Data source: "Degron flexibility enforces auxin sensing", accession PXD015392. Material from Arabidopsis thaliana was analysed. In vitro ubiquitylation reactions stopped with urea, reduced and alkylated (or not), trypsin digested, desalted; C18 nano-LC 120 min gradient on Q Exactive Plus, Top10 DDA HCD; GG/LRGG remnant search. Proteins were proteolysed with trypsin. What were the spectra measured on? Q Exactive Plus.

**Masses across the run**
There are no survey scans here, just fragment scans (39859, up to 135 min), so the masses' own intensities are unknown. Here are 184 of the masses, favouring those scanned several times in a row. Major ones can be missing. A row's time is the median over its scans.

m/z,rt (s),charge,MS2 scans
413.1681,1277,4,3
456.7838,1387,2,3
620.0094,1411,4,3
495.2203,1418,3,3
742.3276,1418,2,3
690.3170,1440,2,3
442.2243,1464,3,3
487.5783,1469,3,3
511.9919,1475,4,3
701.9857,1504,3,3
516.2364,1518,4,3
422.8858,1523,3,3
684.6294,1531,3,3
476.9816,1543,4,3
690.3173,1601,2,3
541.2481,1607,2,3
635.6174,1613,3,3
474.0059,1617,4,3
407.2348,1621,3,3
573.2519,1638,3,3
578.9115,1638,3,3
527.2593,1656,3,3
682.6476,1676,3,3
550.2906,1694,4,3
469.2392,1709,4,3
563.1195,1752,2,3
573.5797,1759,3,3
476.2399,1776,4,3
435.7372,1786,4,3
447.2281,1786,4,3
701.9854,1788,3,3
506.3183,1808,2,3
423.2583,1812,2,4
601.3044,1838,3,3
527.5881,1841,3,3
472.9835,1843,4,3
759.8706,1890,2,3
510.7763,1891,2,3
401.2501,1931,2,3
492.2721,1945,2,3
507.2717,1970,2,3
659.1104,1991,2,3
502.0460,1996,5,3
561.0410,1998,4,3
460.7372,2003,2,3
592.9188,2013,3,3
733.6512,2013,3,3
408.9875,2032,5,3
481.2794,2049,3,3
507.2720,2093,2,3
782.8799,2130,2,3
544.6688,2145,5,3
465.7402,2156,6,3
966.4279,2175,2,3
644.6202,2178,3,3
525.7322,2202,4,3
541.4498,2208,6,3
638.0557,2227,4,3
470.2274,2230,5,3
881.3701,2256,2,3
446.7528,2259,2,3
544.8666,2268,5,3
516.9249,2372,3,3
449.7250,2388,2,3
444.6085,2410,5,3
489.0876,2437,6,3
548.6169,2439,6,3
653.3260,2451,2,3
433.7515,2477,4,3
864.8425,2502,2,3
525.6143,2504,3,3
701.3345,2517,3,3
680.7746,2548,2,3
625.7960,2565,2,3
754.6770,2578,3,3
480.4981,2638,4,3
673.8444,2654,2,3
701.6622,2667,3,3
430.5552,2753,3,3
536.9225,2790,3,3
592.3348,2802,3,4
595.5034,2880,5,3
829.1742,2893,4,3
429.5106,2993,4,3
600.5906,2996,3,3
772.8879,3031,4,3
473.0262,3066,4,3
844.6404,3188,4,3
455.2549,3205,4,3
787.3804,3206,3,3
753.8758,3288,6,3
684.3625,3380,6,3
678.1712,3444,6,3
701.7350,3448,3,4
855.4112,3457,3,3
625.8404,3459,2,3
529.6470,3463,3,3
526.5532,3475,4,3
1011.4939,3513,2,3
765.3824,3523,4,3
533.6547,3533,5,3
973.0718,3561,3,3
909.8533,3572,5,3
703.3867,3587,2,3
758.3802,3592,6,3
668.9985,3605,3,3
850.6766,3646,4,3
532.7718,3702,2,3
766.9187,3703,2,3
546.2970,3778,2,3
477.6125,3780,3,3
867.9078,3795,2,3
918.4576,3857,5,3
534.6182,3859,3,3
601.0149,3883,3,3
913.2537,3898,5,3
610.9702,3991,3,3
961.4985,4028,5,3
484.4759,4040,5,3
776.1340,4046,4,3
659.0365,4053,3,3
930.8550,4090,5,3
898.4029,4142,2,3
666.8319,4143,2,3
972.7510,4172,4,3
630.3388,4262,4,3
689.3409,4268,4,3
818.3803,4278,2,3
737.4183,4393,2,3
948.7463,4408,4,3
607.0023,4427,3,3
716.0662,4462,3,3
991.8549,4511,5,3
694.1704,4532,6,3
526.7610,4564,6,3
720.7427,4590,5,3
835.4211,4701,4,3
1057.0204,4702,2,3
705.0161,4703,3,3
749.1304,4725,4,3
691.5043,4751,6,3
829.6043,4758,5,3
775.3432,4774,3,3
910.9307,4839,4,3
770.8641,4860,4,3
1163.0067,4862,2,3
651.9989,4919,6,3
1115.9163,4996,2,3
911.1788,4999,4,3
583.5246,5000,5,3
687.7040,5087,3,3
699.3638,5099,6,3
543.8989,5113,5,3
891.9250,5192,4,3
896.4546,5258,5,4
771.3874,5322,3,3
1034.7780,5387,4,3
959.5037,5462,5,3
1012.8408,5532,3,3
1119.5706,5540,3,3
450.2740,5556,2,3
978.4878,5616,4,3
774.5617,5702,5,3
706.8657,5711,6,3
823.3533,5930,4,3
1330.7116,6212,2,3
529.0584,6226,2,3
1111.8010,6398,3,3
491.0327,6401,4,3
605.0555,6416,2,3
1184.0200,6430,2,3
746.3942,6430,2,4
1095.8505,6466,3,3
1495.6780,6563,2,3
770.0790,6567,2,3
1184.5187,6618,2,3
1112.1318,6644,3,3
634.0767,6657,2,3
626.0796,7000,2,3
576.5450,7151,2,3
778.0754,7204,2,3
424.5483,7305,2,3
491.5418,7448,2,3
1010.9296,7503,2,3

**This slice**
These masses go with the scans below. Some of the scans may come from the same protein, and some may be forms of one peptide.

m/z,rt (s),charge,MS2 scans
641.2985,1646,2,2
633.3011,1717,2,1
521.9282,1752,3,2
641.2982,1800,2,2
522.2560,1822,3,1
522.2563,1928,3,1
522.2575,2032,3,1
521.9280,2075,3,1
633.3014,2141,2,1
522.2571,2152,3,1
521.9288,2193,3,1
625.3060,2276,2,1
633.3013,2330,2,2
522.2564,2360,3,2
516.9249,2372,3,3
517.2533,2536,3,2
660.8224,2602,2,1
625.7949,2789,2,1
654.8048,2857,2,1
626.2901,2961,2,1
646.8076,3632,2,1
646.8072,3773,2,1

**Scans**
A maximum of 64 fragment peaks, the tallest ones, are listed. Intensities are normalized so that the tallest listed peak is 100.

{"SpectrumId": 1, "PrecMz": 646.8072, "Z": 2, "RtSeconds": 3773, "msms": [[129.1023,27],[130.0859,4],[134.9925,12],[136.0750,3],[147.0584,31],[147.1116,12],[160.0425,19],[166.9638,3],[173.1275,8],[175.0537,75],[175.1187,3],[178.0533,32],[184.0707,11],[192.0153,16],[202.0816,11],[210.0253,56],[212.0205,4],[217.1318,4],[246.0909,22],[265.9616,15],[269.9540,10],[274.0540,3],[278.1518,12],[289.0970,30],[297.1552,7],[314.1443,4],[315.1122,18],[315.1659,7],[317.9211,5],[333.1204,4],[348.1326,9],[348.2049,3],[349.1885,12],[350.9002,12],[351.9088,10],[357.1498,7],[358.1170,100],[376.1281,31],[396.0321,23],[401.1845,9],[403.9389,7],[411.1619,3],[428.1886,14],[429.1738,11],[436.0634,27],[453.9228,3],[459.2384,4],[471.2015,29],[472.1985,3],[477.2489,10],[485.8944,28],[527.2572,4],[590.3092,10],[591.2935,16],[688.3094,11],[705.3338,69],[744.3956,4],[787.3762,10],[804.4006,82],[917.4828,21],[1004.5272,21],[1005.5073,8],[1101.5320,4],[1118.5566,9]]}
What each peak is: 147.11 -> y1 | 278.15 -> y2 | 349.19 -> y3 | 477.25 -> y4 | 591.29 -> y5 | 705.33 -> y6 | 804.40 -> y7 | 917.48 -> y8 | 459.24 -> y8++ | 1004.53 -> y9 | 1118.56 -> y10 | 175.05 -> b1 | 289.10 -> b2 | 376.13 -> b3 | 129.10 -> y1-H2O | 130.09 -> y1-NH3 | 688.31 -> y6-NH3 | 787.38 -> y7-NH3 | 1101.53 -> y10-NH3 | 358.12 -> b3-H2O | 471.20 -> b4-H2O | 147.06 -> a1 | 348.13 -> a3 | 184.07 -> int(NS-H2O) | 202.08 -> int(NS) | 297.16 -> int(NSL-H2O) | 314.14 -> int(NQA) | 315.17 -> int(NSL) | 357.15 -> int(NNQ) | 428.19 -> int(NNQA)
Possible peptides: {"(carb)-MNSLVNNQAMK": 0.90}

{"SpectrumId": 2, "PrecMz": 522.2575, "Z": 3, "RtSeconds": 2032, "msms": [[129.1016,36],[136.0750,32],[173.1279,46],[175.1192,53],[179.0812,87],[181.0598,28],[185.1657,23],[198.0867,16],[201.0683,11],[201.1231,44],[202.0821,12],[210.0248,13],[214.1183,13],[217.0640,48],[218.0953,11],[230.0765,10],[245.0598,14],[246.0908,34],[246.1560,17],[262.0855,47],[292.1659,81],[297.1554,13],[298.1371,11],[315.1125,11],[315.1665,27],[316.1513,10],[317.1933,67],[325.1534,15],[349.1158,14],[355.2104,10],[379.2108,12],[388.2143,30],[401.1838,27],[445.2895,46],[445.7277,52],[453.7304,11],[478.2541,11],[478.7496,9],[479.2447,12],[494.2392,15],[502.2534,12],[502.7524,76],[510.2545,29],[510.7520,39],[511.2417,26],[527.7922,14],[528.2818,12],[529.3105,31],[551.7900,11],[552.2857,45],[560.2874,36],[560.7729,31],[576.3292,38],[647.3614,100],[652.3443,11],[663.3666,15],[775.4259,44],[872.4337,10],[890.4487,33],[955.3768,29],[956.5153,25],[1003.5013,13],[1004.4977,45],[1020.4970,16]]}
What each peak is: 175.12 -> y1 | 246.16 -> y2 | 317.19 -> y3 | 445.29 -> y4 | 576.33 -> y5 | 647.36 -> y6 | 775.43 -> y7 | 388.21 -> y7++ | 890.45 -> y8 | 445.73 -> y8++ | 1004.50 -> y9 | 502.75 -> y9++ | 552.29 -> y10++ | 652.34 -> y12++ | 262.09 -> b2 | 349.12 -> b3 | 494.24 -> y9-NH3++ | 198.09 -> b2-CH4SO | 245.06 -> b2-NH3 | 173.13 -> int(SL-CO) | 201.12 -> int(SL) | 202.08 -> int(NS) | 214.12 -> int(VN) | 230.08 -> int(NN(deam)) | 297.16 -> int(NSL-H2O) | 315.17 -> int(NSL)
Possible peptides: {"M(ox)NSLVNN(deam)QAMKAAR": 0.98}

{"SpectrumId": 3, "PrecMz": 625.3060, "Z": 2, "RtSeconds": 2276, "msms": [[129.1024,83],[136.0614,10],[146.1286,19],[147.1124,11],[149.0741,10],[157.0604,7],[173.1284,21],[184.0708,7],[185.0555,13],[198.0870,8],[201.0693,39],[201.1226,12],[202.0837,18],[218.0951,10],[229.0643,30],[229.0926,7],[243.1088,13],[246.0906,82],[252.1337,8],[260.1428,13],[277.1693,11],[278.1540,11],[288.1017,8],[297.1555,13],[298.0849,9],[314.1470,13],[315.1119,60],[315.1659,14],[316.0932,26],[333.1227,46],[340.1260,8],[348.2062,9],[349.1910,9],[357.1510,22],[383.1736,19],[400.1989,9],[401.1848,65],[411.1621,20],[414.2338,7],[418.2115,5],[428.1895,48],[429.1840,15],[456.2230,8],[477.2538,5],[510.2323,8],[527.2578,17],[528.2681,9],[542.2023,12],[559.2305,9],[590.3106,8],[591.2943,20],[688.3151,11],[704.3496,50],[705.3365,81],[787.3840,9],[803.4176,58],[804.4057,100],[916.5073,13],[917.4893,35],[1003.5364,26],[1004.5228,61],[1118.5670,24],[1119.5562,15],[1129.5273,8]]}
Compared with scan 1, the neutral mass is about 43.00 Da lighter. Recurring here: that scan's y3, y4, y5, y6, y7, y8, y9 and y10. Shifted by that mass: scan 1's b2 to 246.09, b3 to 333.12.
What each peak is: 147.11 -> y1 | 278.15 -> y2 | 349.19 -> y3 | 477.25 -> y4 | 591.29 -> y5 | 705.34 -> y6 | 804.41 -> y7 | 917.49 -> y8 | 1004.52 -> y9 | 1118.57 -> y10 | 246.09 -> b2 | 333.12 -> b3 | 129.10 -> y1-H2O | 260.14 -> y2-H2O | 688.32 -> y6-NH3 | 787.38 -> y7-NH3 | 229.06 -> b2-NH3 | 315.11 -> b3-H2O | 316.09 -> b3-NH3 | 429.18 -> b4-NH3 | 218.10 -> a2 | 173.13 -> int(SL-CO) | 184.07 -> int(NS-H2O) | 201.12 -> int(SL) | 202.08 -> int(NS) | 229.09 -> int(NN) | 243.11 -> int(NQ) | 297.16 -> int(NSL-H2O) | 314.15 -> int(NQA) | 315.17 -> int(NSL) | 357.15 -> int(NNQ) | 414.23 -> int(NSLV) | 428.19 -> int(NNQA) | 456.22 -> int(VNNQ)
Possible peptides: {"MNSLVNNQAMK": 0.99}

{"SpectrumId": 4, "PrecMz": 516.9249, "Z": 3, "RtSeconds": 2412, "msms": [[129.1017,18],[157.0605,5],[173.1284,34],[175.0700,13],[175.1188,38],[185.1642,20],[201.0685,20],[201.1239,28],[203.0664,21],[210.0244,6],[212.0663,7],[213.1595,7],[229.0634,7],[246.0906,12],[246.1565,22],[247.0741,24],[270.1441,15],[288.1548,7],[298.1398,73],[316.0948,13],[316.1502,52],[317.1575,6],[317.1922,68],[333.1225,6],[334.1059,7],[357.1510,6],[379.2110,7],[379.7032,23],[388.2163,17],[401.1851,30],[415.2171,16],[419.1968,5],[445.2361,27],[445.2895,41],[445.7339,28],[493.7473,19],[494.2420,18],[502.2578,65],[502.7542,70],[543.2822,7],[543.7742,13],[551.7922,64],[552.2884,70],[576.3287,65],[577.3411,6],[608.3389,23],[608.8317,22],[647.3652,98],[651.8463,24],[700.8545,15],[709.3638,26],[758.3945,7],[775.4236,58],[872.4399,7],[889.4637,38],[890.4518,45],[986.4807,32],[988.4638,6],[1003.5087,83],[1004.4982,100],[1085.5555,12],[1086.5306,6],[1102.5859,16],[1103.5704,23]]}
Against scan 2, the neutral mass is about 16.00 Da lighter. The peaks in common include scan 2's y1, y2, y3, y4, y5, y6, y7 and y7++.
What each peak is: 175.12 -> y1 | 246.16 -> y2 | 317.19 -> y3 | 445.29 -> y4 | 576.33 -> y5 | 647.37 -> y6 | 775.42 -> y7 | 388.22 -> y7++ | 889.46 -> y8 | 445.24 -> y8++ | 1003.51 -> y9 | 502.26 -> y9++ | 1102.59 -> y10 | 551.79 -> y10++ | 608.34 -> y11++ | 651.85 -> y12++ | 709.36 -> y13++ | 247.07 -> b2 | 334.11 -> b3 | 758.39 -> y7-NH3 | 379.70 -> y7-NH3++ | 872.44 -> y8-NH3 | 986.48 -> y9-NH3 | 493.75 -> y9-NH3++ | 1085.56 -> y10-NH3 | 543.28 -> y10-NH3++ | 700.85 -> y13-NH3++ | 229.06 -> b2-H2O | 316.09 -> b3-H2O | 173.13 -> int(SL-CO) | 175.07 -> int(N(deam)S-CO) | 185.16 -> int(LV-CO) | 201.12 -> int(SL) | 203.07 -> int(N(deam)S) | 213.16 -> int(LV) | 298.14 -> int(N(deam)SL-H2O) | 316.15 -> int(N(deam)SL) | 357.15 -> int(NNQ) | 415.22 -> int(N(deam)SLV) | 445.73 -> y8++ isotope
Possible peptides: {"MN(deam)SLVNNQAMKAAR": 0.99}

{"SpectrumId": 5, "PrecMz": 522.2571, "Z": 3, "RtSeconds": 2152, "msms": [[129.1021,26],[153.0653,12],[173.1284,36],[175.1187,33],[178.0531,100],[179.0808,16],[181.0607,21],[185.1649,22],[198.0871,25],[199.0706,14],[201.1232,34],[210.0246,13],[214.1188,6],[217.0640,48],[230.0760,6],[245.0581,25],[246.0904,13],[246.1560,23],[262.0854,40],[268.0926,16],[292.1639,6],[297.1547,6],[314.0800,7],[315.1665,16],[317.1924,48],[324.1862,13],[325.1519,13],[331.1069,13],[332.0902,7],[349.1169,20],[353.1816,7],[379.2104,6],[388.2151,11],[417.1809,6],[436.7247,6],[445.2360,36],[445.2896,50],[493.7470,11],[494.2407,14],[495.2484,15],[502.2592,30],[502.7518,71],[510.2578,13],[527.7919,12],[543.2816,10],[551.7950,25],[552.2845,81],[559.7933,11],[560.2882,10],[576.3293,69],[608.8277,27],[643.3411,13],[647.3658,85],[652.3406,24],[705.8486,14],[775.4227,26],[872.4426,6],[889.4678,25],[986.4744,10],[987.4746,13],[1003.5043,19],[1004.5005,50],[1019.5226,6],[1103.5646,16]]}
The same precursor as scan 2, but 2 min later. A modification may sit on another residue here, which would move the fragments between the two sites. The peaks in common include scan 2's y5, y6, y7, y7++, y9, y9++, y10++ and y12++.
What each peak is: 175.12 -> y1 | 246.16 -> y2 | 317.19 -> y3 | 445.29 -> y4 | 576.33 -> y5 | 647.37 -> y6 | 324.19 -> y6++ | 775.42 -> y7 | 388.22 -> y7++ | 889.47 -> y8 | 445.24 -> y8++ | 1004.50 -> y9 | 502.75 -> y9++ | 1103.56 -> y10 | 552.28 -> y10++ | 608.83 -> y11++ | 652.34 -> y12++ | 262.09 -> b2 | 349.12 -> b3 | 872.44 -> y8-NH3 | 436.72 -> y8-NH3++ | 987.47 -> y9-NH3 | 494.24 -> y9-NH3++ | 643.34 -> y12-H2O++ | 198.09 -> b2-CH4SO | 245.06 -> b2-NH3 | 331.11 -> b3-H2O | 332.09 -> b3-NH3 | 173.13 -> int(SL-CO) | 201.12 -> int(SL) | 230.08 -> int(N(deam)N) | 297.15 -> int(NSL-H2O) | 315.17 -> int(NSL)
Possible peptides: {"M(ox)NSLVN(deam)NQAMKAAR": 0.99}

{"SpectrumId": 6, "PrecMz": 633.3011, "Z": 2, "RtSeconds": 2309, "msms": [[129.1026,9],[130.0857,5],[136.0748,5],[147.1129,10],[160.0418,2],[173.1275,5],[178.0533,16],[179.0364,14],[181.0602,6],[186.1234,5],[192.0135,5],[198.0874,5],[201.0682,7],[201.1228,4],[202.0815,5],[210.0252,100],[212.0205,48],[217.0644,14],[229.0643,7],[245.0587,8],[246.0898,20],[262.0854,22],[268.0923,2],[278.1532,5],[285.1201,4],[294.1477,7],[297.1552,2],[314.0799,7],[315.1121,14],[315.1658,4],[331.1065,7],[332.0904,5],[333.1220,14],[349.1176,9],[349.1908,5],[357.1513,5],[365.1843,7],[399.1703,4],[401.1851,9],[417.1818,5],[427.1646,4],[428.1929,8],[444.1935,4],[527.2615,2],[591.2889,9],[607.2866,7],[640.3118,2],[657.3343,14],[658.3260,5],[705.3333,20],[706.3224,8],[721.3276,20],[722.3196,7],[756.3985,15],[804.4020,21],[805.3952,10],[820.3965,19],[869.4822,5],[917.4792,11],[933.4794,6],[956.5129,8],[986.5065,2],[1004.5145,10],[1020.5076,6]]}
Relative to scan 3, this peptide measures about 15.99 Da heavier. Shared peaks include that scan's y1, y2, y3, y5, y6, y7, y8 and y9. Moved by the same mass: scan 3's b2 to 262.09, b3 to 349.12.
What each peak is: 147.11 -> y1 | 278.15 -> y2 | 349.19 -> y3 | 591.29 -> y5 | 705.33 -> y6 | 804.40 -> y7 | 917.48 -> y8 | 1004.51 -> y9 | 262.09 -> b2 | 349.12 -> b3 | 129.10 -> y1-H2O | 130.09 -> y1-NH3 | 986.51 -> y9-H2O | 198.09 -> b2-CH4SO | 245.06 -> b2-NH3 | 285.12 -> b3-CH4SO | 331.11 -> b3-H2O | 332.09 -> b3-NH3 | 444.19 -> b4-H2O | 297.16 -> int(NSL-H2O) | 315.17 -> int(NSL) | 357.15 -> int(NNQ)
Possible peptides: {"M(ox)NSLVNNQAMK": 0.85, "MNSLVNNQAM(ox)K": 0.15}

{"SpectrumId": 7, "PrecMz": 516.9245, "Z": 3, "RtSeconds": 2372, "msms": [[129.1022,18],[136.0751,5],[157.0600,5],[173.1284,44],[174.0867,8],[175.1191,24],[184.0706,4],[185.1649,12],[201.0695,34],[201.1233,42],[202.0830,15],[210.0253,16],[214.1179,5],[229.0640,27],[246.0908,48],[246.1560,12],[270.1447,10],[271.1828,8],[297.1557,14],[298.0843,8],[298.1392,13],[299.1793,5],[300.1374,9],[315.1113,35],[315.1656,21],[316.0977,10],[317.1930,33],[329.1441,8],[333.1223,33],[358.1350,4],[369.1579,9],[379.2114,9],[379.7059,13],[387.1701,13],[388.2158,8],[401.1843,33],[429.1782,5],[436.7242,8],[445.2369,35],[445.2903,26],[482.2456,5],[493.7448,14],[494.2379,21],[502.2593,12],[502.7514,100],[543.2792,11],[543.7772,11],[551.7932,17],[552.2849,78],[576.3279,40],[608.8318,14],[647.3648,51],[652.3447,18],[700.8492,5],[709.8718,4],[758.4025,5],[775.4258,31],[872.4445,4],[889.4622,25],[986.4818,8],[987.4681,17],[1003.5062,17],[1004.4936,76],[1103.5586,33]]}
The same precursor as scan 4. A modification may sit on another residue here, which would move the fragments between the two sites. Shared peaks include that scan's y3, y4, y5, y6, y7, y7++, y8 and y8++.
What each peak is: 175.12 -> y1 | 246.16 -> y2 | 317.19 -> y3 | 445.29 -> y4 | 576.33 -> y5 | 647.36 -> y6 | 775.43 -> y7 | 388.22 -> y7++ | 889.46 -> y8 | 445.24 -> y8++ | 1004.49 -> y9 | 502.75 -> y9++ | 1103.56 -> y10 | 552.28 -> y10++ | 608.83 -> y11++ | 652.34 -> y12++ | 246.09 -> b2 | 333.12 -> b3 | 758.40 -> y7-NH3 | 379.71 -> y7-NH3++ | 872.44 -> y8-NH3 | 436.72 -> y8-NH3++ | 987.47 -> y9-NH3 | 494.24 -> y9-NH3++ | 543.78 -> y10-NH3++ | 700.85 -> y13-NH3++ | 229.06 -> b2-NH3 | 315.11 -> b3-H2O | 316.10 -> b3-NH3 | 429.18 -> b4-NH3 | 173.13 -> int(SL-CO) | 174.09 -> int(NS-CO) | 184.07 -> int(NS-H2O) | 201.12 -> int(SL) | 202.08 -> int(NS) | 297.16 -> int(NSL-H2O) | 315.17 -> int(NSL) | 329.14 -> int(VN(deam)N) | 358.14 -> int(N(deam)NQ)
Possible peptides: {"MNSLVN(deam)NQAMKAAR": 0.99}

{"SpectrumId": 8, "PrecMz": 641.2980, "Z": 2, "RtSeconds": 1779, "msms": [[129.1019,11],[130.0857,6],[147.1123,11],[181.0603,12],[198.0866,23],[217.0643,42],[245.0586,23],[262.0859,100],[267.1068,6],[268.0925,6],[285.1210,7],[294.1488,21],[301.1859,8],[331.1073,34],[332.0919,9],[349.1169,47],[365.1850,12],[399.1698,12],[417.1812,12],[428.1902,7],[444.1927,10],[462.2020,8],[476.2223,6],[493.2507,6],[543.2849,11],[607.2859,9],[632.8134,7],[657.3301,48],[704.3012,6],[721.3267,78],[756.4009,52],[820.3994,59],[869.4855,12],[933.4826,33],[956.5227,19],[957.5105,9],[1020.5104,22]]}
Compared with scan 6, the neutral mass is about 15.99 Da heavier. Shared peaks include scan 6's b2, b3 and y1. Shifted by that mass: that scan's y2 to 294.15, y3 to 365.19, y5 to 607.29, y6 to 721.33, y7 to 820.40.
What each peak is: 147.11 -> y1 | 294.15 -> y2 | 365.19 -> y3 | 607.29 -> y5 | 721.33 -> y6 | 820.40 -> y7 | 933.48 -> y8 | 1020.51 -> y9 | 262.09 -> b2 | 349.12 -> b3 | 462.20 -> b4 | 129.10 -> y1-H2O | 130.09 -> y1-NH3 | 301.19 -> y3-CH4SO | 476.22 -> y4-NH3 | 543.28 -> y5-CH4SO | 657.33 -> y6-CH4SO | 704.30 -> y6-NH3 | 756.40 -> y7-CH4SO | 869.49 -> y8-CH4SO | 198.09 -> b2-CH4SO | 245.06 -> b2-NH3 | 285.12 -> b3-CH4SO | 331.11 -> b3-H2O | 332.09 -> b3-NH3 | 444.19 -> b4-H2O | 428.19 -> int(NNQA)
Possible peptides: {"M(ox)NSLVNNQAM(ox)K": 0.99}

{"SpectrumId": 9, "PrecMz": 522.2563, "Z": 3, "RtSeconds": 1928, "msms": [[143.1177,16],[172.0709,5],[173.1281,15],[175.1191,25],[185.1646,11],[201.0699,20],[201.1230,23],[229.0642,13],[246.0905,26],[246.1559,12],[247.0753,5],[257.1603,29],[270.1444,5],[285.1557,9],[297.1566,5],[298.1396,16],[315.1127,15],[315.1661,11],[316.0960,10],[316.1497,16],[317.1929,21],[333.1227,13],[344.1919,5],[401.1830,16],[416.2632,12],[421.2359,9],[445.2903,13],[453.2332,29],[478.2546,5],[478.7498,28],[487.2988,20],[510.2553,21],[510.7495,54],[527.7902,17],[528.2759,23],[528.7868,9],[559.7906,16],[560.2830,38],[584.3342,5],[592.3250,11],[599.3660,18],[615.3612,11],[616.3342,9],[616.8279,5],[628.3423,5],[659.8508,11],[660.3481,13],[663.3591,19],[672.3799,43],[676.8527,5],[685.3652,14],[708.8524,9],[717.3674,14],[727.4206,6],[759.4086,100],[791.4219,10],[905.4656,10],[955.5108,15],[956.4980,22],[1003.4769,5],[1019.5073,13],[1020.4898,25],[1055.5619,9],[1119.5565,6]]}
Same precursor as scan 5, but 4 min earlier. A modification may sit on another residue here, which would move the fragments between the two sites. Shared peaks include that scan's y1, y2, y3 and y4.
What each peak is: 175.12 -> y1 | 246.16 -> y2 | 317.19 -> y3 | 445.29 -> y4 | 592.33 -> y5 | 663.36 -> y6 | 791.42 -> y7 | 905.47 -> y8 | 453.23 -> y8++ | 1020.49 -> y9 | 510.75 -> y9++ | 1119.56 -> y10 | 560.28 -> y10++ | 616.83 -> y11++ | 660.35 -> y12++ | 717.37 -> y13++ | 246.09 -> b2 | 333.12 -> b3 | 599.37 -> y6-CH4SO | 727.42 -> y7-CH4SO | 421.24 -> y8-CH4SO++ | 956.50 -> y9-CH4SO | 478.75 -> y9-CH4SO++ | 1055.56 -> y10-CH4SO | 628.34 -> y12-CH4SO++ | 685.37 -> y13-CH4SO++ | 708.85 -> y13-NH3++ | 229.06 -> b2-NH3 | 315.11 -> b3-H2O | 316.10 -> b3-NH3 | 297.16 -> int(NSL-H2O) | 315.17 -> int(NSL)
Possible peptides: {"MNSLVN(deam)NQAM(ox)KAAR": 0.98}

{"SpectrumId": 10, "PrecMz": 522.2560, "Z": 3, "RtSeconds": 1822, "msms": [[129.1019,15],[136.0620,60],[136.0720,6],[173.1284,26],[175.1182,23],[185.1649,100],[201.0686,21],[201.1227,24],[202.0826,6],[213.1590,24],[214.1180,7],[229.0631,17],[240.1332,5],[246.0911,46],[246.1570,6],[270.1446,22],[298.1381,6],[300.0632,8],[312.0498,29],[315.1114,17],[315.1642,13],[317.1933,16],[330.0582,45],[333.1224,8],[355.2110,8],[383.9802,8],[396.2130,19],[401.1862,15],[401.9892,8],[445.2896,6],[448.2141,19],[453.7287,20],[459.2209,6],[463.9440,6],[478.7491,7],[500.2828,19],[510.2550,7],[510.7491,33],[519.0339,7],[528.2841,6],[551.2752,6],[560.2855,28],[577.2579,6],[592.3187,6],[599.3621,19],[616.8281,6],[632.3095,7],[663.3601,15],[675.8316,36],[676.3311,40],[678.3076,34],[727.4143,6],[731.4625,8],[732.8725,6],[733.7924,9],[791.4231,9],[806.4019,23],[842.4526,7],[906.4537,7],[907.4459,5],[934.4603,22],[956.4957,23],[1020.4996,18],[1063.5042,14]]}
Same precursor as scan 9, but 2 min earlier. A modification may sit on another residue here, which would move the fragments between the two sites. Shared peaks include that scan's y4, y5, y6, y7, y9, y9++, y10++ and y11++.
What each peak is: 175.12 -> y1 | 246.16 -> y2 | 317.19 -> y3 | 445.29 -> y4 | 592.32 -> y5 | 663.36 -> y6 | 791.42 -> y7 | 396.21 -> y7++ | 906.45 -> y8 | 453.73 -> y8++ | 1020.50 -> y9 | 510.75 -> y9++ | 560.29 -> y10++ | 616.83 -> y11++ | 246.09 -> b2 | 333.12 -> b3 | 599.36 -> y6-CH4SO | 842.45 -> y8-CH4SO | 956.50 -> y9-CH4SO | 478.75 -> y9-CH4SO++ | 528.28 -> y10-CH4SO++ | 229.06 -> b2-NH3 | 315.11 -> b3-H2O | 315.16 -> int(NSL)
Possible peptides: {"MNSLVNN(deam)QAM(ox)KAAR": 0.98}

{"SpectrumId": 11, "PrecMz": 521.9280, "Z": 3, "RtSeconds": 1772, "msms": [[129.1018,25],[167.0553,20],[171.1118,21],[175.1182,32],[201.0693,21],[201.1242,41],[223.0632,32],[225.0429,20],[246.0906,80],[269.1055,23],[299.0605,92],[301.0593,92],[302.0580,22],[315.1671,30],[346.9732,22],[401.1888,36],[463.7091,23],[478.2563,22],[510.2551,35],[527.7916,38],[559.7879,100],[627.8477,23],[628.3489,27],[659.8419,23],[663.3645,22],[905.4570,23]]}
Relative to scan 10, this peptide measures about 0.98 Da lighter. Shared peaks include that scan's b2, y1 and y6. Moved by the same mass, divided by the ion's charge: that scan's y8 to 905.46, y9++ to 510.26, y10++ to 559.79.
What each peak is: 175.12 -> y1 | 663.36 -> y6 | 905.46 -> y8 | 510.26 -> y9++ | 559.79 -> y10++ | 659.84 -> y12++ | 246.09 -> b2 | 478.26 -> y9-CH4SO++ | 527.79 -> y10-CH4SO++ | 627.85 -> y12-CH4SO++ | 315.17 -> int(NSL) | 628.35 -> y12-CH4SO++ isotope
Possible peptides: {"MNSLVNNQAM(ox)KAAR": 0.90}

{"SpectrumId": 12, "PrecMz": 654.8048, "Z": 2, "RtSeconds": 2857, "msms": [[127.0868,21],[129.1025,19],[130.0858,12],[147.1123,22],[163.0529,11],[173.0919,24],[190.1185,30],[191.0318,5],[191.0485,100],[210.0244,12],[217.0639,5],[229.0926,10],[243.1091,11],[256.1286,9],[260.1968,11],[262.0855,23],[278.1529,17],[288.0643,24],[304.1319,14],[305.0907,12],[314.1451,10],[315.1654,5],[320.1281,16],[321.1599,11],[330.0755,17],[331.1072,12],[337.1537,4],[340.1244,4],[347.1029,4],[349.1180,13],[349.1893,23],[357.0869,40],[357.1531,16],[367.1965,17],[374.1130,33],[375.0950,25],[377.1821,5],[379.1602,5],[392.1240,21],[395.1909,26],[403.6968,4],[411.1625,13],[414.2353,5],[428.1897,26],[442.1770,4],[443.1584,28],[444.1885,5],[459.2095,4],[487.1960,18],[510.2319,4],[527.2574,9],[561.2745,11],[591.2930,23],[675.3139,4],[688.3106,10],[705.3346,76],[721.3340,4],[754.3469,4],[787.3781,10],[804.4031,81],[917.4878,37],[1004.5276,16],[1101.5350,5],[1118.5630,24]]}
Relative to scan 1, this peptide measures about 16.00 Da heavier. Shared peaks include that scan's y2, y3, y5, y6, y7, y8, y9 and y10. Moved by the same mass: that scan's b1 to 191.05, b2 to 305.09, b3 to 392.12.
What each peak is: 147.11 -> y1 | 278.15 -> y2 | 349.19 -> y3 | 591.29 -> y5 | 705.33 -> y6 | 804.40 -> y7 | 917.49 -> y8 | 1004.53 -> y9 | 1118.56 -> y10 | 191.05 -> b1 | 305.09 -> b2 | 392.12 -> b3 | 129.10 -> y1-H2O | 130.09 -> y1-NH3 | 688.31 -> y6-NH3 | 787.38 -> y7-NH3 | 1101.54 -> y10-NH3 | 288.06 -> b2-NH3 | 374.11 -> b3-H2O | 375.10 -> b3-NH3 | 487.20 -> b4-H2O | 163.05 -> a1 | 229.09 -> int(NN) | 243.11 -> int(NQ) | 314.15 -> int(NQA) | 315.17 -> int(NSL) | 357.15 -> int(NNQ) | 414.24 -> int(NSLV) | 428.19 -> int(NNQA)
Possible peptides: {"(carb)-M(ox)NSLVNNQAMK": 0.90}

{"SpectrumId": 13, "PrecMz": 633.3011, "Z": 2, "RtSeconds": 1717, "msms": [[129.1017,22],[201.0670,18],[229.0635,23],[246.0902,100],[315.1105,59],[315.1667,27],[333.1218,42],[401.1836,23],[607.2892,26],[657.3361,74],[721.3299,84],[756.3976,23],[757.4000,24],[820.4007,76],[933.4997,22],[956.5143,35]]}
Compared with scan 8, the neutral mass is about 15.99 Da lighter. The peaks in common include that scan's y5, y6, y7 and y8. Shifted by that mass: scan 8's b2 to 246.09, b3 to 333.12.
What each peak is: 607.29 -> y5 | 721.33 -> y6 | 820.40 -> y7 | 933.50 -> y8 | 246.09 -> b2 | 333.12 -> b3 | 129.10 -> y1-H2O | 657.34 -> y6-CH4SO | 756.40 -> y7-CH4SO | 956.51 -> y9-CH4SO | 229.06 -> b2-NH3 | 315.11 -> b3-H2O | 315.17 -> int(NSL)
Possible peptides: {"MNSLVNNQAM(ox)K": 0.99}

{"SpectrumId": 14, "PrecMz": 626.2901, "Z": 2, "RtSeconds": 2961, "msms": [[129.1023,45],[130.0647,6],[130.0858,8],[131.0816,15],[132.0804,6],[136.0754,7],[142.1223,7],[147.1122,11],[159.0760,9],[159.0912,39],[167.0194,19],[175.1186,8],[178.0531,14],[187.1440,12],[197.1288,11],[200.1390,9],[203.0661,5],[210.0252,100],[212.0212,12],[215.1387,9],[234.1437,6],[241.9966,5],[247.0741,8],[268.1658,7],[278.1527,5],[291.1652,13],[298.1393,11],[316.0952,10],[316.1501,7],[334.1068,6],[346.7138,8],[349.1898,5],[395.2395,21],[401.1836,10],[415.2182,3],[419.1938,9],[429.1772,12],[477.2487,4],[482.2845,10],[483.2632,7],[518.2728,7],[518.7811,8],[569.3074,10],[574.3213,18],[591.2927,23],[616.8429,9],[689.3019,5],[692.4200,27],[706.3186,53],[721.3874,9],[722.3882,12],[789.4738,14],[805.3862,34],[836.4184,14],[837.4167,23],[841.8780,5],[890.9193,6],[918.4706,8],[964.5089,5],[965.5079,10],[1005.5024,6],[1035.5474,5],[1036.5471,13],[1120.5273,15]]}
Relative to scan 3, the neutral mass is about 1.97 Da heavier. The peaks in common include scan 3's y1, y2, y3, y4 and y5. Shifted by that mass: scan 3's y10 to 1120.53.
What each peak is: 147.11 -> y1 | 278.15 -> y2 | 349.19 -> y3 | 477.25 -> y4 | 591.29 -> y5 | 706.32 -> y6 | 805.39 -> y7 | 918.47 -> y8 | 1005.50 -> y9 | 1120.53 -> y10 | 247.07 -> b2 | 334.11 -> b3 | 129.10 -> y1-H2O | 130.09 -> y1-NH3 | 316.10 -> b3-H2O | 429.18 -> b4-H2O | 298.14 -> int(N(deam)SL-H2O) | 316.15 -> int(N(deam)SL) | 415.22 -> int(N(deam)SLV)
Possible peptides: {"MN(deam)SLVN(deam)NQAMK": 0.95, "MN(deam)SLVNN(deam)QAMK": 0.05}

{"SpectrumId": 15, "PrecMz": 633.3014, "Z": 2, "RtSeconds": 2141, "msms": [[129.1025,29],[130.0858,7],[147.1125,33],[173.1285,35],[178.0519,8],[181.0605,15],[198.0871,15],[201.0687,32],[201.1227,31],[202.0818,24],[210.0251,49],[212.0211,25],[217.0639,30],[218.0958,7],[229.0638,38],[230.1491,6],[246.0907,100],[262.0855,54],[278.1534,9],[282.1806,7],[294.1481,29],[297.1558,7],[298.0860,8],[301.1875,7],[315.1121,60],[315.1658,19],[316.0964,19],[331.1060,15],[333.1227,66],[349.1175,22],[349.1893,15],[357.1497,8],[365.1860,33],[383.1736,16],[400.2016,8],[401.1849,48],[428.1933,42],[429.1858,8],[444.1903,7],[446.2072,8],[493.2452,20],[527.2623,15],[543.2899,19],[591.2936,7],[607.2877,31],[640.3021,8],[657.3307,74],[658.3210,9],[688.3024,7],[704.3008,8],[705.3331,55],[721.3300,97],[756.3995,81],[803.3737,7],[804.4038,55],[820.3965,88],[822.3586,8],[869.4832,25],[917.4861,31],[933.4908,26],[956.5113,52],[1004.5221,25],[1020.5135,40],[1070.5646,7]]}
The same precursor as scan 13, but 7 min later. Shared peaks include scan 13's b2, b3, y5, y6, y7 and y8.
What each peak is: 147.11 -> y1 | 294.15 -> y2 | 365.19 -> y3 | 493.25 -> y4 | 607.29 -> y5 | 721.33 -> y6 | 820.40 -> y7 | 933.49 -> y8 | 1020.51 -> y9 | 246.09 -> b2 | 333.12 -> b3 | 446.21 -> b4 | 129.10 -> y1-H2O | 130.09 -> y1-NH3 | 230.15 -> y2-CH4SO | 301.19 -> y3-CH4SO | 543.29 -> y5-CH4SO | 657.33 -> y6-CH4SO | 704.30 -> y6-NH3 | 756.40 -> y7-CH4SO | 803.37 -> y7-NH3 | 869.48 -> y8-CH4SO | 956.51 -> y9-CH4SO | 1070.56 -> y10-CH4SO | 229.06 -> b2-NH3 | 315.11 -> b3-H2O | 316.10 -> b3-NH3 | 428.19 -> b4-H2O | 527.26 -> b5-H2O | 218.10 -> a2 | 173.13 -> int(SL-CO) | 201.12 -> int(SL) | 202.08 -> int(NS) | 297.16 -> int(NSL-H2O) | 315.17 -> int(NSL) | 357.15 -> int(NNQ)
Possible peptides: {"MNSLVNNQAM(ox)K": 0.99}

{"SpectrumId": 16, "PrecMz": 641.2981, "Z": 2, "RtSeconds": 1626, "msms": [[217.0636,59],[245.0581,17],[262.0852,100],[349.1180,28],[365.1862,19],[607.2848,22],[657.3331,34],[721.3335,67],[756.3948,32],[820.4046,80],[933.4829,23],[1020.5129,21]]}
Same precursor as scan 8, but 3 min earlier. Shared peaks include that scan's b2, b3, y3, y5, y6, y7, y8 and y9.
What each peak is: 365.19 -> y3 | 607.28 -> y5 | 721.33 -> y6 | 820.40 -> y7 | 933.48 -> y8 | 1020.51 -> y9 | 262.09 -> b2 | 349.12 -> b3 | 657.33 -> y6-CH4SO | 245.06 -> b2-NH3
Possible peptides: {"M(ox)NSLVNNQAM(ox)K": 0.99}

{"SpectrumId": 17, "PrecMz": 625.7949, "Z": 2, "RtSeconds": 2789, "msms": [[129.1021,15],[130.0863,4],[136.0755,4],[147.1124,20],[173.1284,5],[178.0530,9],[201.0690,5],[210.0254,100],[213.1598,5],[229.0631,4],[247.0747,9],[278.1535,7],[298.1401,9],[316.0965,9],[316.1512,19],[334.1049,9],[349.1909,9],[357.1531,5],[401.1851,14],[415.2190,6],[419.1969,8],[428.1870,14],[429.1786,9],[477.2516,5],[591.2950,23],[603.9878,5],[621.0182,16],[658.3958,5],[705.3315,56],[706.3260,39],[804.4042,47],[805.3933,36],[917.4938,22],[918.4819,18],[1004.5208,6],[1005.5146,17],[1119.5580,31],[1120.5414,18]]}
Relative to scan 14, the neutral mass is about 0.99 Da lighter. Recurring here: that scan's b2, b3, y1, y2, y3, y4 and y5. Shifted by that mass: scan 14's y6 to 705.33, y7 to 804.40, y8 to 917.49, y9 to 1004.52, y10 to 1119.56.
What each peak is: 147.11 -> y1 | 278.15 -> y2 | 349.19 -> y3 | 477.25 -> y4 | 591.30 -> y5 | 705.33 -> y6 | 804.40 -> y7 | 917.49 -> y8 | 1004.52 -> y9 | 1119.56 -> y10 | 247.07 -> b2 | 334.10 -> b3 | 129.10 -> y1-H2O | 130.09 -> y1-NH3 | 229.06 -> b2-H2O | 316.10 -> b3-H2O | 429.18 -> b4-H2O | 213.16 -> int(LV) | 298.14 -> int(N(deam)SL-H2O) | 316.15 -> int(N(deam)SL) | 357.15 -> int(NNQ) | 415.22 -> int(N(deam)SLV) | 428.19 -> int(NNQA)
Possible peptides: {"MN(deam)SLVNNQAMK": 0.99}

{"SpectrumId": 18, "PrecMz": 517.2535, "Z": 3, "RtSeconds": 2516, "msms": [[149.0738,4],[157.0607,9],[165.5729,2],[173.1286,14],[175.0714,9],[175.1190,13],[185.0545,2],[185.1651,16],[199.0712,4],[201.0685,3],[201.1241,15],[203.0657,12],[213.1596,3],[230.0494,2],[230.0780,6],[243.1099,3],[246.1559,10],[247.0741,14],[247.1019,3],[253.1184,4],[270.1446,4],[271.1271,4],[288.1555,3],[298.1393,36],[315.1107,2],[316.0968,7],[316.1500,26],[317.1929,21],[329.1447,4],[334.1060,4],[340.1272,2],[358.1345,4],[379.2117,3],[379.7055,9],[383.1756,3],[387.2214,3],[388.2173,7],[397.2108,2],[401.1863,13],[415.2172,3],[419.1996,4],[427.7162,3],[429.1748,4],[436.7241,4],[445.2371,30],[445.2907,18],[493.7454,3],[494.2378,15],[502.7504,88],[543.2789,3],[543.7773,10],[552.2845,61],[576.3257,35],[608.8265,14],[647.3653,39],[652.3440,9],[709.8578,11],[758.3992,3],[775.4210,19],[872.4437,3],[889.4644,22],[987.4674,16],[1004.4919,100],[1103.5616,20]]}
Relative to scan 4, this peptide measures about 0.99 Da heavier. Shared peaks include that scan's y3, y4, y5, y6, y7, y7++, y8 and y8++. Shifted by that mass, divided by the ion's charge: that scan's y9 to 1004.49, y9++ to 502.75, y10 to 1103.56, y10++ to 552.28, y11++ to 608.83.
What each peak is: 175.12 -> y1 | 246.16 -> y2 | 317.19 -> y3 | 445.29 -> y4 | 576.33 -> y5 | 647.37 -> y6 | 775.42 -> y7 | 388.22 -> y7++ | 889.46 -> y8 | 445.24 -> y8++ | 1004.49 -> y9 | 502.75 -> y9++ | 1103.56 -> y10 | 552.28 -> y10++ | 608.83 -> y11++ | 652.34 -> y12++ | 709.86 -> y13++ | 247.07 -> b2 | 334.11 -> b3 | 758.40 -> y7-NH3 | 379.71 -> y7-NH3++ | 872.44 -> y8-NH3 | 436.72 -> y8-NH3++ | 987.47 -> y9-NH3 | 494.24 -> y9-NH3++ | 543.78 -> y10-NH3++ | 230.05 -> b2-NH3 | 316.10 -> b3-H2O | 429.17 -> b4-H2O | 173.13 -> int(SL-CO) | 175.07 -> int(N(deam)S-CO) | 185.05 -> int(N(deam)S-H2O) | 185.17 -> int(LV-CO) | 201.12 -> int(SL) | 203.07 -> int(N(deam)S) | 213.16 -> int(LV) | 230.08 -> int(N(deam)N) | 243.11 -> int(NQ) | 298.14 -> int(N(deam)SL-H2O) | 316.15 -> int(N(deam)SL) | 329.14 -> int(VN(deam)N) | 358.13 -> int(N(deam)NQ) | 415.22 -> int(N(deam)SLV)
Possible peptides: {"MN(deam)SLVN(deam)NQAMKAAR": 0.99}

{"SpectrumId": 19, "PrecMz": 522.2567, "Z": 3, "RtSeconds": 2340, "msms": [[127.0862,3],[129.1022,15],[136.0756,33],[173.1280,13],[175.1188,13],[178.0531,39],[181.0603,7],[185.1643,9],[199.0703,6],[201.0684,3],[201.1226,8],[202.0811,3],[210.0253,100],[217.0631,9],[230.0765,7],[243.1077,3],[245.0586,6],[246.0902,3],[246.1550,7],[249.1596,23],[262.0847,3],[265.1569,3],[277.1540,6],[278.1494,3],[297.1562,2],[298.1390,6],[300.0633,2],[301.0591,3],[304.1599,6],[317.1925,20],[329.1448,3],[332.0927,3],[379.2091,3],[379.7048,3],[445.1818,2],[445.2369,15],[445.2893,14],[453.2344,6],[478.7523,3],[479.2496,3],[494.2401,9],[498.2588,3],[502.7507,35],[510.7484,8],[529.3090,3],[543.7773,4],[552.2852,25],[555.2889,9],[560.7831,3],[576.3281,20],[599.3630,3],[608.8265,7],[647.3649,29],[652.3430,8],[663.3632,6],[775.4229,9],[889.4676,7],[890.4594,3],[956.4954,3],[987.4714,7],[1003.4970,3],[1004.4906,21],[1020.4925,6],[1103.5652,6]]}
The same precursor as scan 5, but 3 min later. Shared peaks include scan 5's y8, y8++, y9, y9++, y10, y10++, y11++ and y12++.
What each peak is: 175.12 -> y1 | 246.16 -> y2 | 317.19 -> y3 | 445.29 -> y4 | 576.33 -> y5 | 647.36 -> y6 | 775.42 -> y7 | 889.47 -> y8 | 445.24 -> y8++ | 1004.49 -> y9 | 502.75 -> y9++ | 1103.57 -> y10 | 552.29 -> y10++ | 608.83 -> y11++ | 652.34 -> y12++ | 262.08 -> b2 | 379.70 -> y7-NH3++ | 987.47 -> y9-NH3 | 494.24 -> y9-NH3++ | 245.06 -> b2-NH3 | 332.09 -> b3-NH3 | 173.13 -> int(SL-CO) | 201.12 -> int(SL) | 202.08 -> int(NS) | 230.08 -> int(N(deam)N) | 243.11 -> int(NQ) | 329.14 -> int(VN(deam)N)
Possible peptides: {"M(ox)NSLVN(deam)NQAMKAAR": 0.98}

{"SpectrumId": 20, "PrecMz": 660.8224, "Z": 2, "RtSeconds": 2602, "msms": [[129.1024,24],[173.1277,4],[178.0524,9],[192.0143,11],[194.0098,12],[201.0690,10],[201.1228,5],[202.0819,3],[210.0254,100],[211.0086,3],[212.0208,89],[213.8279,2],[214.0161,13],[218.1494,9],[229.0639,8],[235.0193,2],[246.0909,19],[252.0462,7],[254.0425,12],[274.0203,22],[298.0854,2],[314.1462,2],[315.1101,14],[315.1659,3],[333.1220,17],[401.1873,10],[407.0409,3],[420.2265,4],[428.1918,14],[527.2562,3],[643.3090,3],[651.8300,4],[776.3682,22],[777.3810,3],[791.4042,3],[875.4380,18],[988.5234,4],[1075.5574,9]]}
Relative to scan 3, the neutral mass is about 71.03 Da heavier. Recurring here: that scan's b2 and b3. Shifted by that mass: that scan's y1 to 218.15 (y2 here), y3 to 420.23 (y4 here), y6 to 776.37 (y7 here), y7 to 875.44 (y8 here), y8 to 988.52 (y9 here).
What each peak is: 218.15 -> y2 | 420.23 -> y4 | 776.37 -> y7 | 875.44 -> y8 | 988.52 -> y9 | 1075.56 -> y10 | 246.09 -> b2 | 333.12 -> b3 | 201.12 -> y2-NH3 | 229.06 -> b2-NH3 | 315.11 -> b3-H2O | 428.19 -> b4-H2O | 314.15 -> int(NQA) | 315.17 -> int(NSL)
Possible peptides: {"MNSLVNNQAMKA": 0.99}

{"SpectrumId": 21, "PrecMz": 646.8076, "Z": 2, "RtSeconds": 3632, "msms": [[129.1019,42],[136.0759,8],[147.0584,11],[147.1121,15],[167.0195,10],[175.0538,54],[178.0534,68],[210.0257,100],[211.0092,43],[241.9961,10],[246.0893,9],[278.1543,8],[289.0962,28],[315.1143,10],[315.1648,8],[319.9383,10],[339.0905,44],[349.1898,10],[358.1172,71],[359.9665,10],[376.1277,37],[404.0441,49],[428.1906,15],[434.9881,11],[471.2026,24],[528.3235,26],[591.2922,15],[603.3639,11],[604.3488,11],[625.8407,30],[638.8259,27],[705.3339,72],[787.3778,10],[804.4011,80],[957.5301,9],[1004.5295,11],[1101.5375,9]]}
The same precursor as scan 1, but 2 min earlier. Shared peaks include that scan's b2, b3, y1, y2, y3, y5, y6 and y7.
What each peak is: 147.11 -> y1 | 278.15 -> y2 | 349.19 -> y3 | 591.29 -> y5 | 705.33 -> y6 | 804.40 -> y7 | 175.05 -> b1 | 289.10 -> b2 | 376.13 -> b3 | 129.10 -> y1-H2O | 787.38 -> y7-NH3 | 1101.54 -> y10-NH3 | 358.12 -> b3-H2O | 471.20 -> b4-H2O | 147.06 -> a1 | 315.16 -> int(NSL) | 428.19 -> int(NNQA)
Possible peptides: {"(carb)-MNSLVNNQAMK": 0.90}

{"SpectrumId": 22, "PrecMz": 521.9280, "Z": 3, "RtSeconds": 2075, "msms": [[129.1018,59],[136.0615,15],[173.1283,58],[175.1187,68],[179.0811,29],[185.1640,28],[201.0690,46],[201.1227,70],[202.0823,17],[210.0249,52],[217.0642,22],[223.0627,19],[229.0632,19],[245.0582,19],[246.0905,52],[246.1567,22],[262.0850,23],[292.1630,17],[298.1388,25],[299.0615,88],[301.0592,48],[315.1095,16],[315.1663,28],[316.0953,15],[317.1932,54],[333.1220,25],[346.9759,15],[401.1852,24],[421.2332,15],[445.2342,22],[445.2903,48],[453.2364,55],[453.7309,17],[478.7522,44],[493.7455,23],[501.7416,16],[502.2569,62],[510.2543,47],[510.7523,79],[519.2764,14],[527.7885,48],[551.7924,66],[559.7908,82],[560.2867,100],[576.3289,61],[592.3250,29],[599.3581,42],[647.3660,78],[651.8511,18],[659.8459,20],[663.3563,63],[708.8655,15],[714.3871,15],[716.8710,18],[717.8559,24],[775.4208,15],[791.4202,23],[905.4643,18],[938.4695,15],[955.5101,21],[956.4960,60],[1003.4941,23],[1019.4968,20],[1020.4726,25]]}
The same precursor as scan 11, but 5 min later. Recurring here: that scan's b2, y1, y6, y8, y9++, y10++ and y12++.
What each peak is: 175.12 -> y1 | 246.16 -> y2 | 317.19 -> y3 | 445.29 -> y4 | 592.33 -> y5 | 663.36 -> y6 | 791.42 -> y7 | 905.46 -> y8 | 453.24 -> y8++ | 1019.50 -> y9 | 510.25 -> y9++ | 559.79 -> y10++ | 659.85 -> y12++ | 716.87 -> y13++ | 246.09 -> b2 | 333.12 -> b3 | 599.36 -> y6-CH4SO | 421.23 -> y8-CH4SO++ | 955.51 -> y9-CH4SO | 501.74 -> y9-NH3++ | 527.79 -> y10-CH4SO++ | 229.06 -> b2-NH3 | 315.11 -> b3-H2O | 316.10 -> b3-NH3 | 315.17 -> int(NSL)
Possible peptides: {"MNSLVNNQAM(ox)KAAR": 0.99}

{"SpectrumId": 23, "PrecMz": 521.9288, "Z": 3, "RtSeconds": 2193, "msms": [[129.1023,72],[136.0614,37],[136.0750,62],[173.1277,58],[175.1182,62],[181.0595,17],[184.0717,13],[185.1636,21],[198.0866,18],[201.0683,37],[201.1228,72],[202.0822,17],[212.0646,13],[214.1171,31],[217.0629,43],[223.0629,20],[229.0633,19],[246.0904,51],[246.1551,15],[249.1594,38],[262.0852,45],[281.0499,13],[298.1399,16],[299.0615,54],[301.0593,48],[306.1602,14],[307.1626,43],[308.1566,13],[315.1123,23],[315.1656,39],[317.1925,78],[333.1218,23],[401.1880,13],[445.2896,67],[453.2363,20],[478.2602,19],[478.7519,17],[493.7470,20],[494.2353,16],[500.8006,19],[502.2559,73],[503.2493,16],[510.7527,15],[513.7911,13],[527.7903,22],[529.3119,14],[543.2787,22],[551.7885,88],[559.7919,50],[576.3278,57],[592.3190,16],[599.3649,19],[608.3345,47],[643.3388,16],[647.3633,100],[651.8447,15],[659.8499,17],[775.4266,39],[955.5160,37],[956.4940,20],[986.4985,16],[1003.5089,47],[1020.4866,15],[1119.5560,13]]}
The same precursor as scan 22, but 2 min later. A modification may sit on another residue here, which would move the fragments between the two sites. The peaks in common include that scan's y1, y2, y3 and y4.
What each peak is: 175.12 -> y1 | 246.16 -> y2 | 317.19 -> y3 | 445.29 -> y4 | 576.33 -> y5 | 647.36 -> y6 | 775.43 -> y7 | 1003.51 -> y9 | 502.26 -> y9++ | 551.79 -> y10++ | 608.33 -> y11++ | 651.84 -> y12++ | 262.09 -> b2 | 493.75 -> y9-NH3++ | 543.28 -> y10-NH3++ | 643.34 -> y12-NH3++ | 198.09 -> b2-CH4SO | 315.17 -> int(NSL)
Possible peptides: {"M(ox)NSLVNNQAMKAAR": 0.99}

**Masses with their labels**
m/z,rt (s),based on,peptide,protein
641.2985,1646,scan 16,M(ox)NSLVNNQAM(ox)K,IAA12
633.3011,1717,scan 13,MNSLVNNQAM(ox)K,IAA12
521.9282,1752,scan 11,MNSLVNNQAM(ox)KAAR,IAA12
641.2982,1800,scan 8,M(ox)NSLVNNQAM(ox)K,IAA12
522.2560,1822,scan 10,MNSLVNN(deam)QAM(ox)KAAR,IAA12
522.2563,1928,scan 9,MNSLVN(deam)NQAM(ox)KAAR,IAA12
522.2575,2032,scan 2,M(ox)NSLVNN(deam)QAMKAAR,IAA12
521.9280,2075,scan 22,MNSLVNNQAM(ox)KAAR,IAA12
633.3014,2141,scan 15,MNSLVNNQAM(ox)K,IAA12
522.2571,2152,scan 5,M(ox)NSLVN(deam)NQAMKAAR,IAA12
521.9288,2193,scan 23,M(ox)NSLVNNQAMKAAR,IAA12
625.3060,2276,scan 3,MNSLVNNQAMK,IAA12
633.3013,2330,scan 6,M(ox)NSLVNNQAMK (site uncertain),IAA12
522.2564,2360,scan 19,M(ox)NSLVN(deam)NQAMKAAR,IAA12
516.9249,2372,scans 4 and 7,MN(deam)SLVNNQAMKAAR,IAA12
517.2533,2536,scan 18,MN(deam)SLVN(deam)NQAMKAAR,IAA12
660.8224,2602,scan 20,MNSLVNNQAMKA,IAA12
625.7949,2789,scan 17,MN(deam)SLVNNQAMK,IAA12
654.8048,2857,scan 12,(carb)-M(ox)NSLVNNQAMK,IAA12
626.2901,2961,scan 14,MN(deam)SLVN(deam)NQAMK (site uncertain),IAA12
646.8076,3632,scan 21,(carb)-MNSLVNNQAMK,IAA12
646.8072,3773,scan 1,(carb)-MNSLVNNQAMK,IAA12

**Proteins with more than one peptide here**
- Scans 1, 2, 3, 4, 5, 6, 7, 8, 9, 10, 11, 12, 13, 14, 15, 16, 17, 18, 19, 20, 21, 22 and 23: 3 peptides of Auxin-responsive protein IAA12 (IAA12, Q38830). These scans cover residues 81-94 of its 239 residues.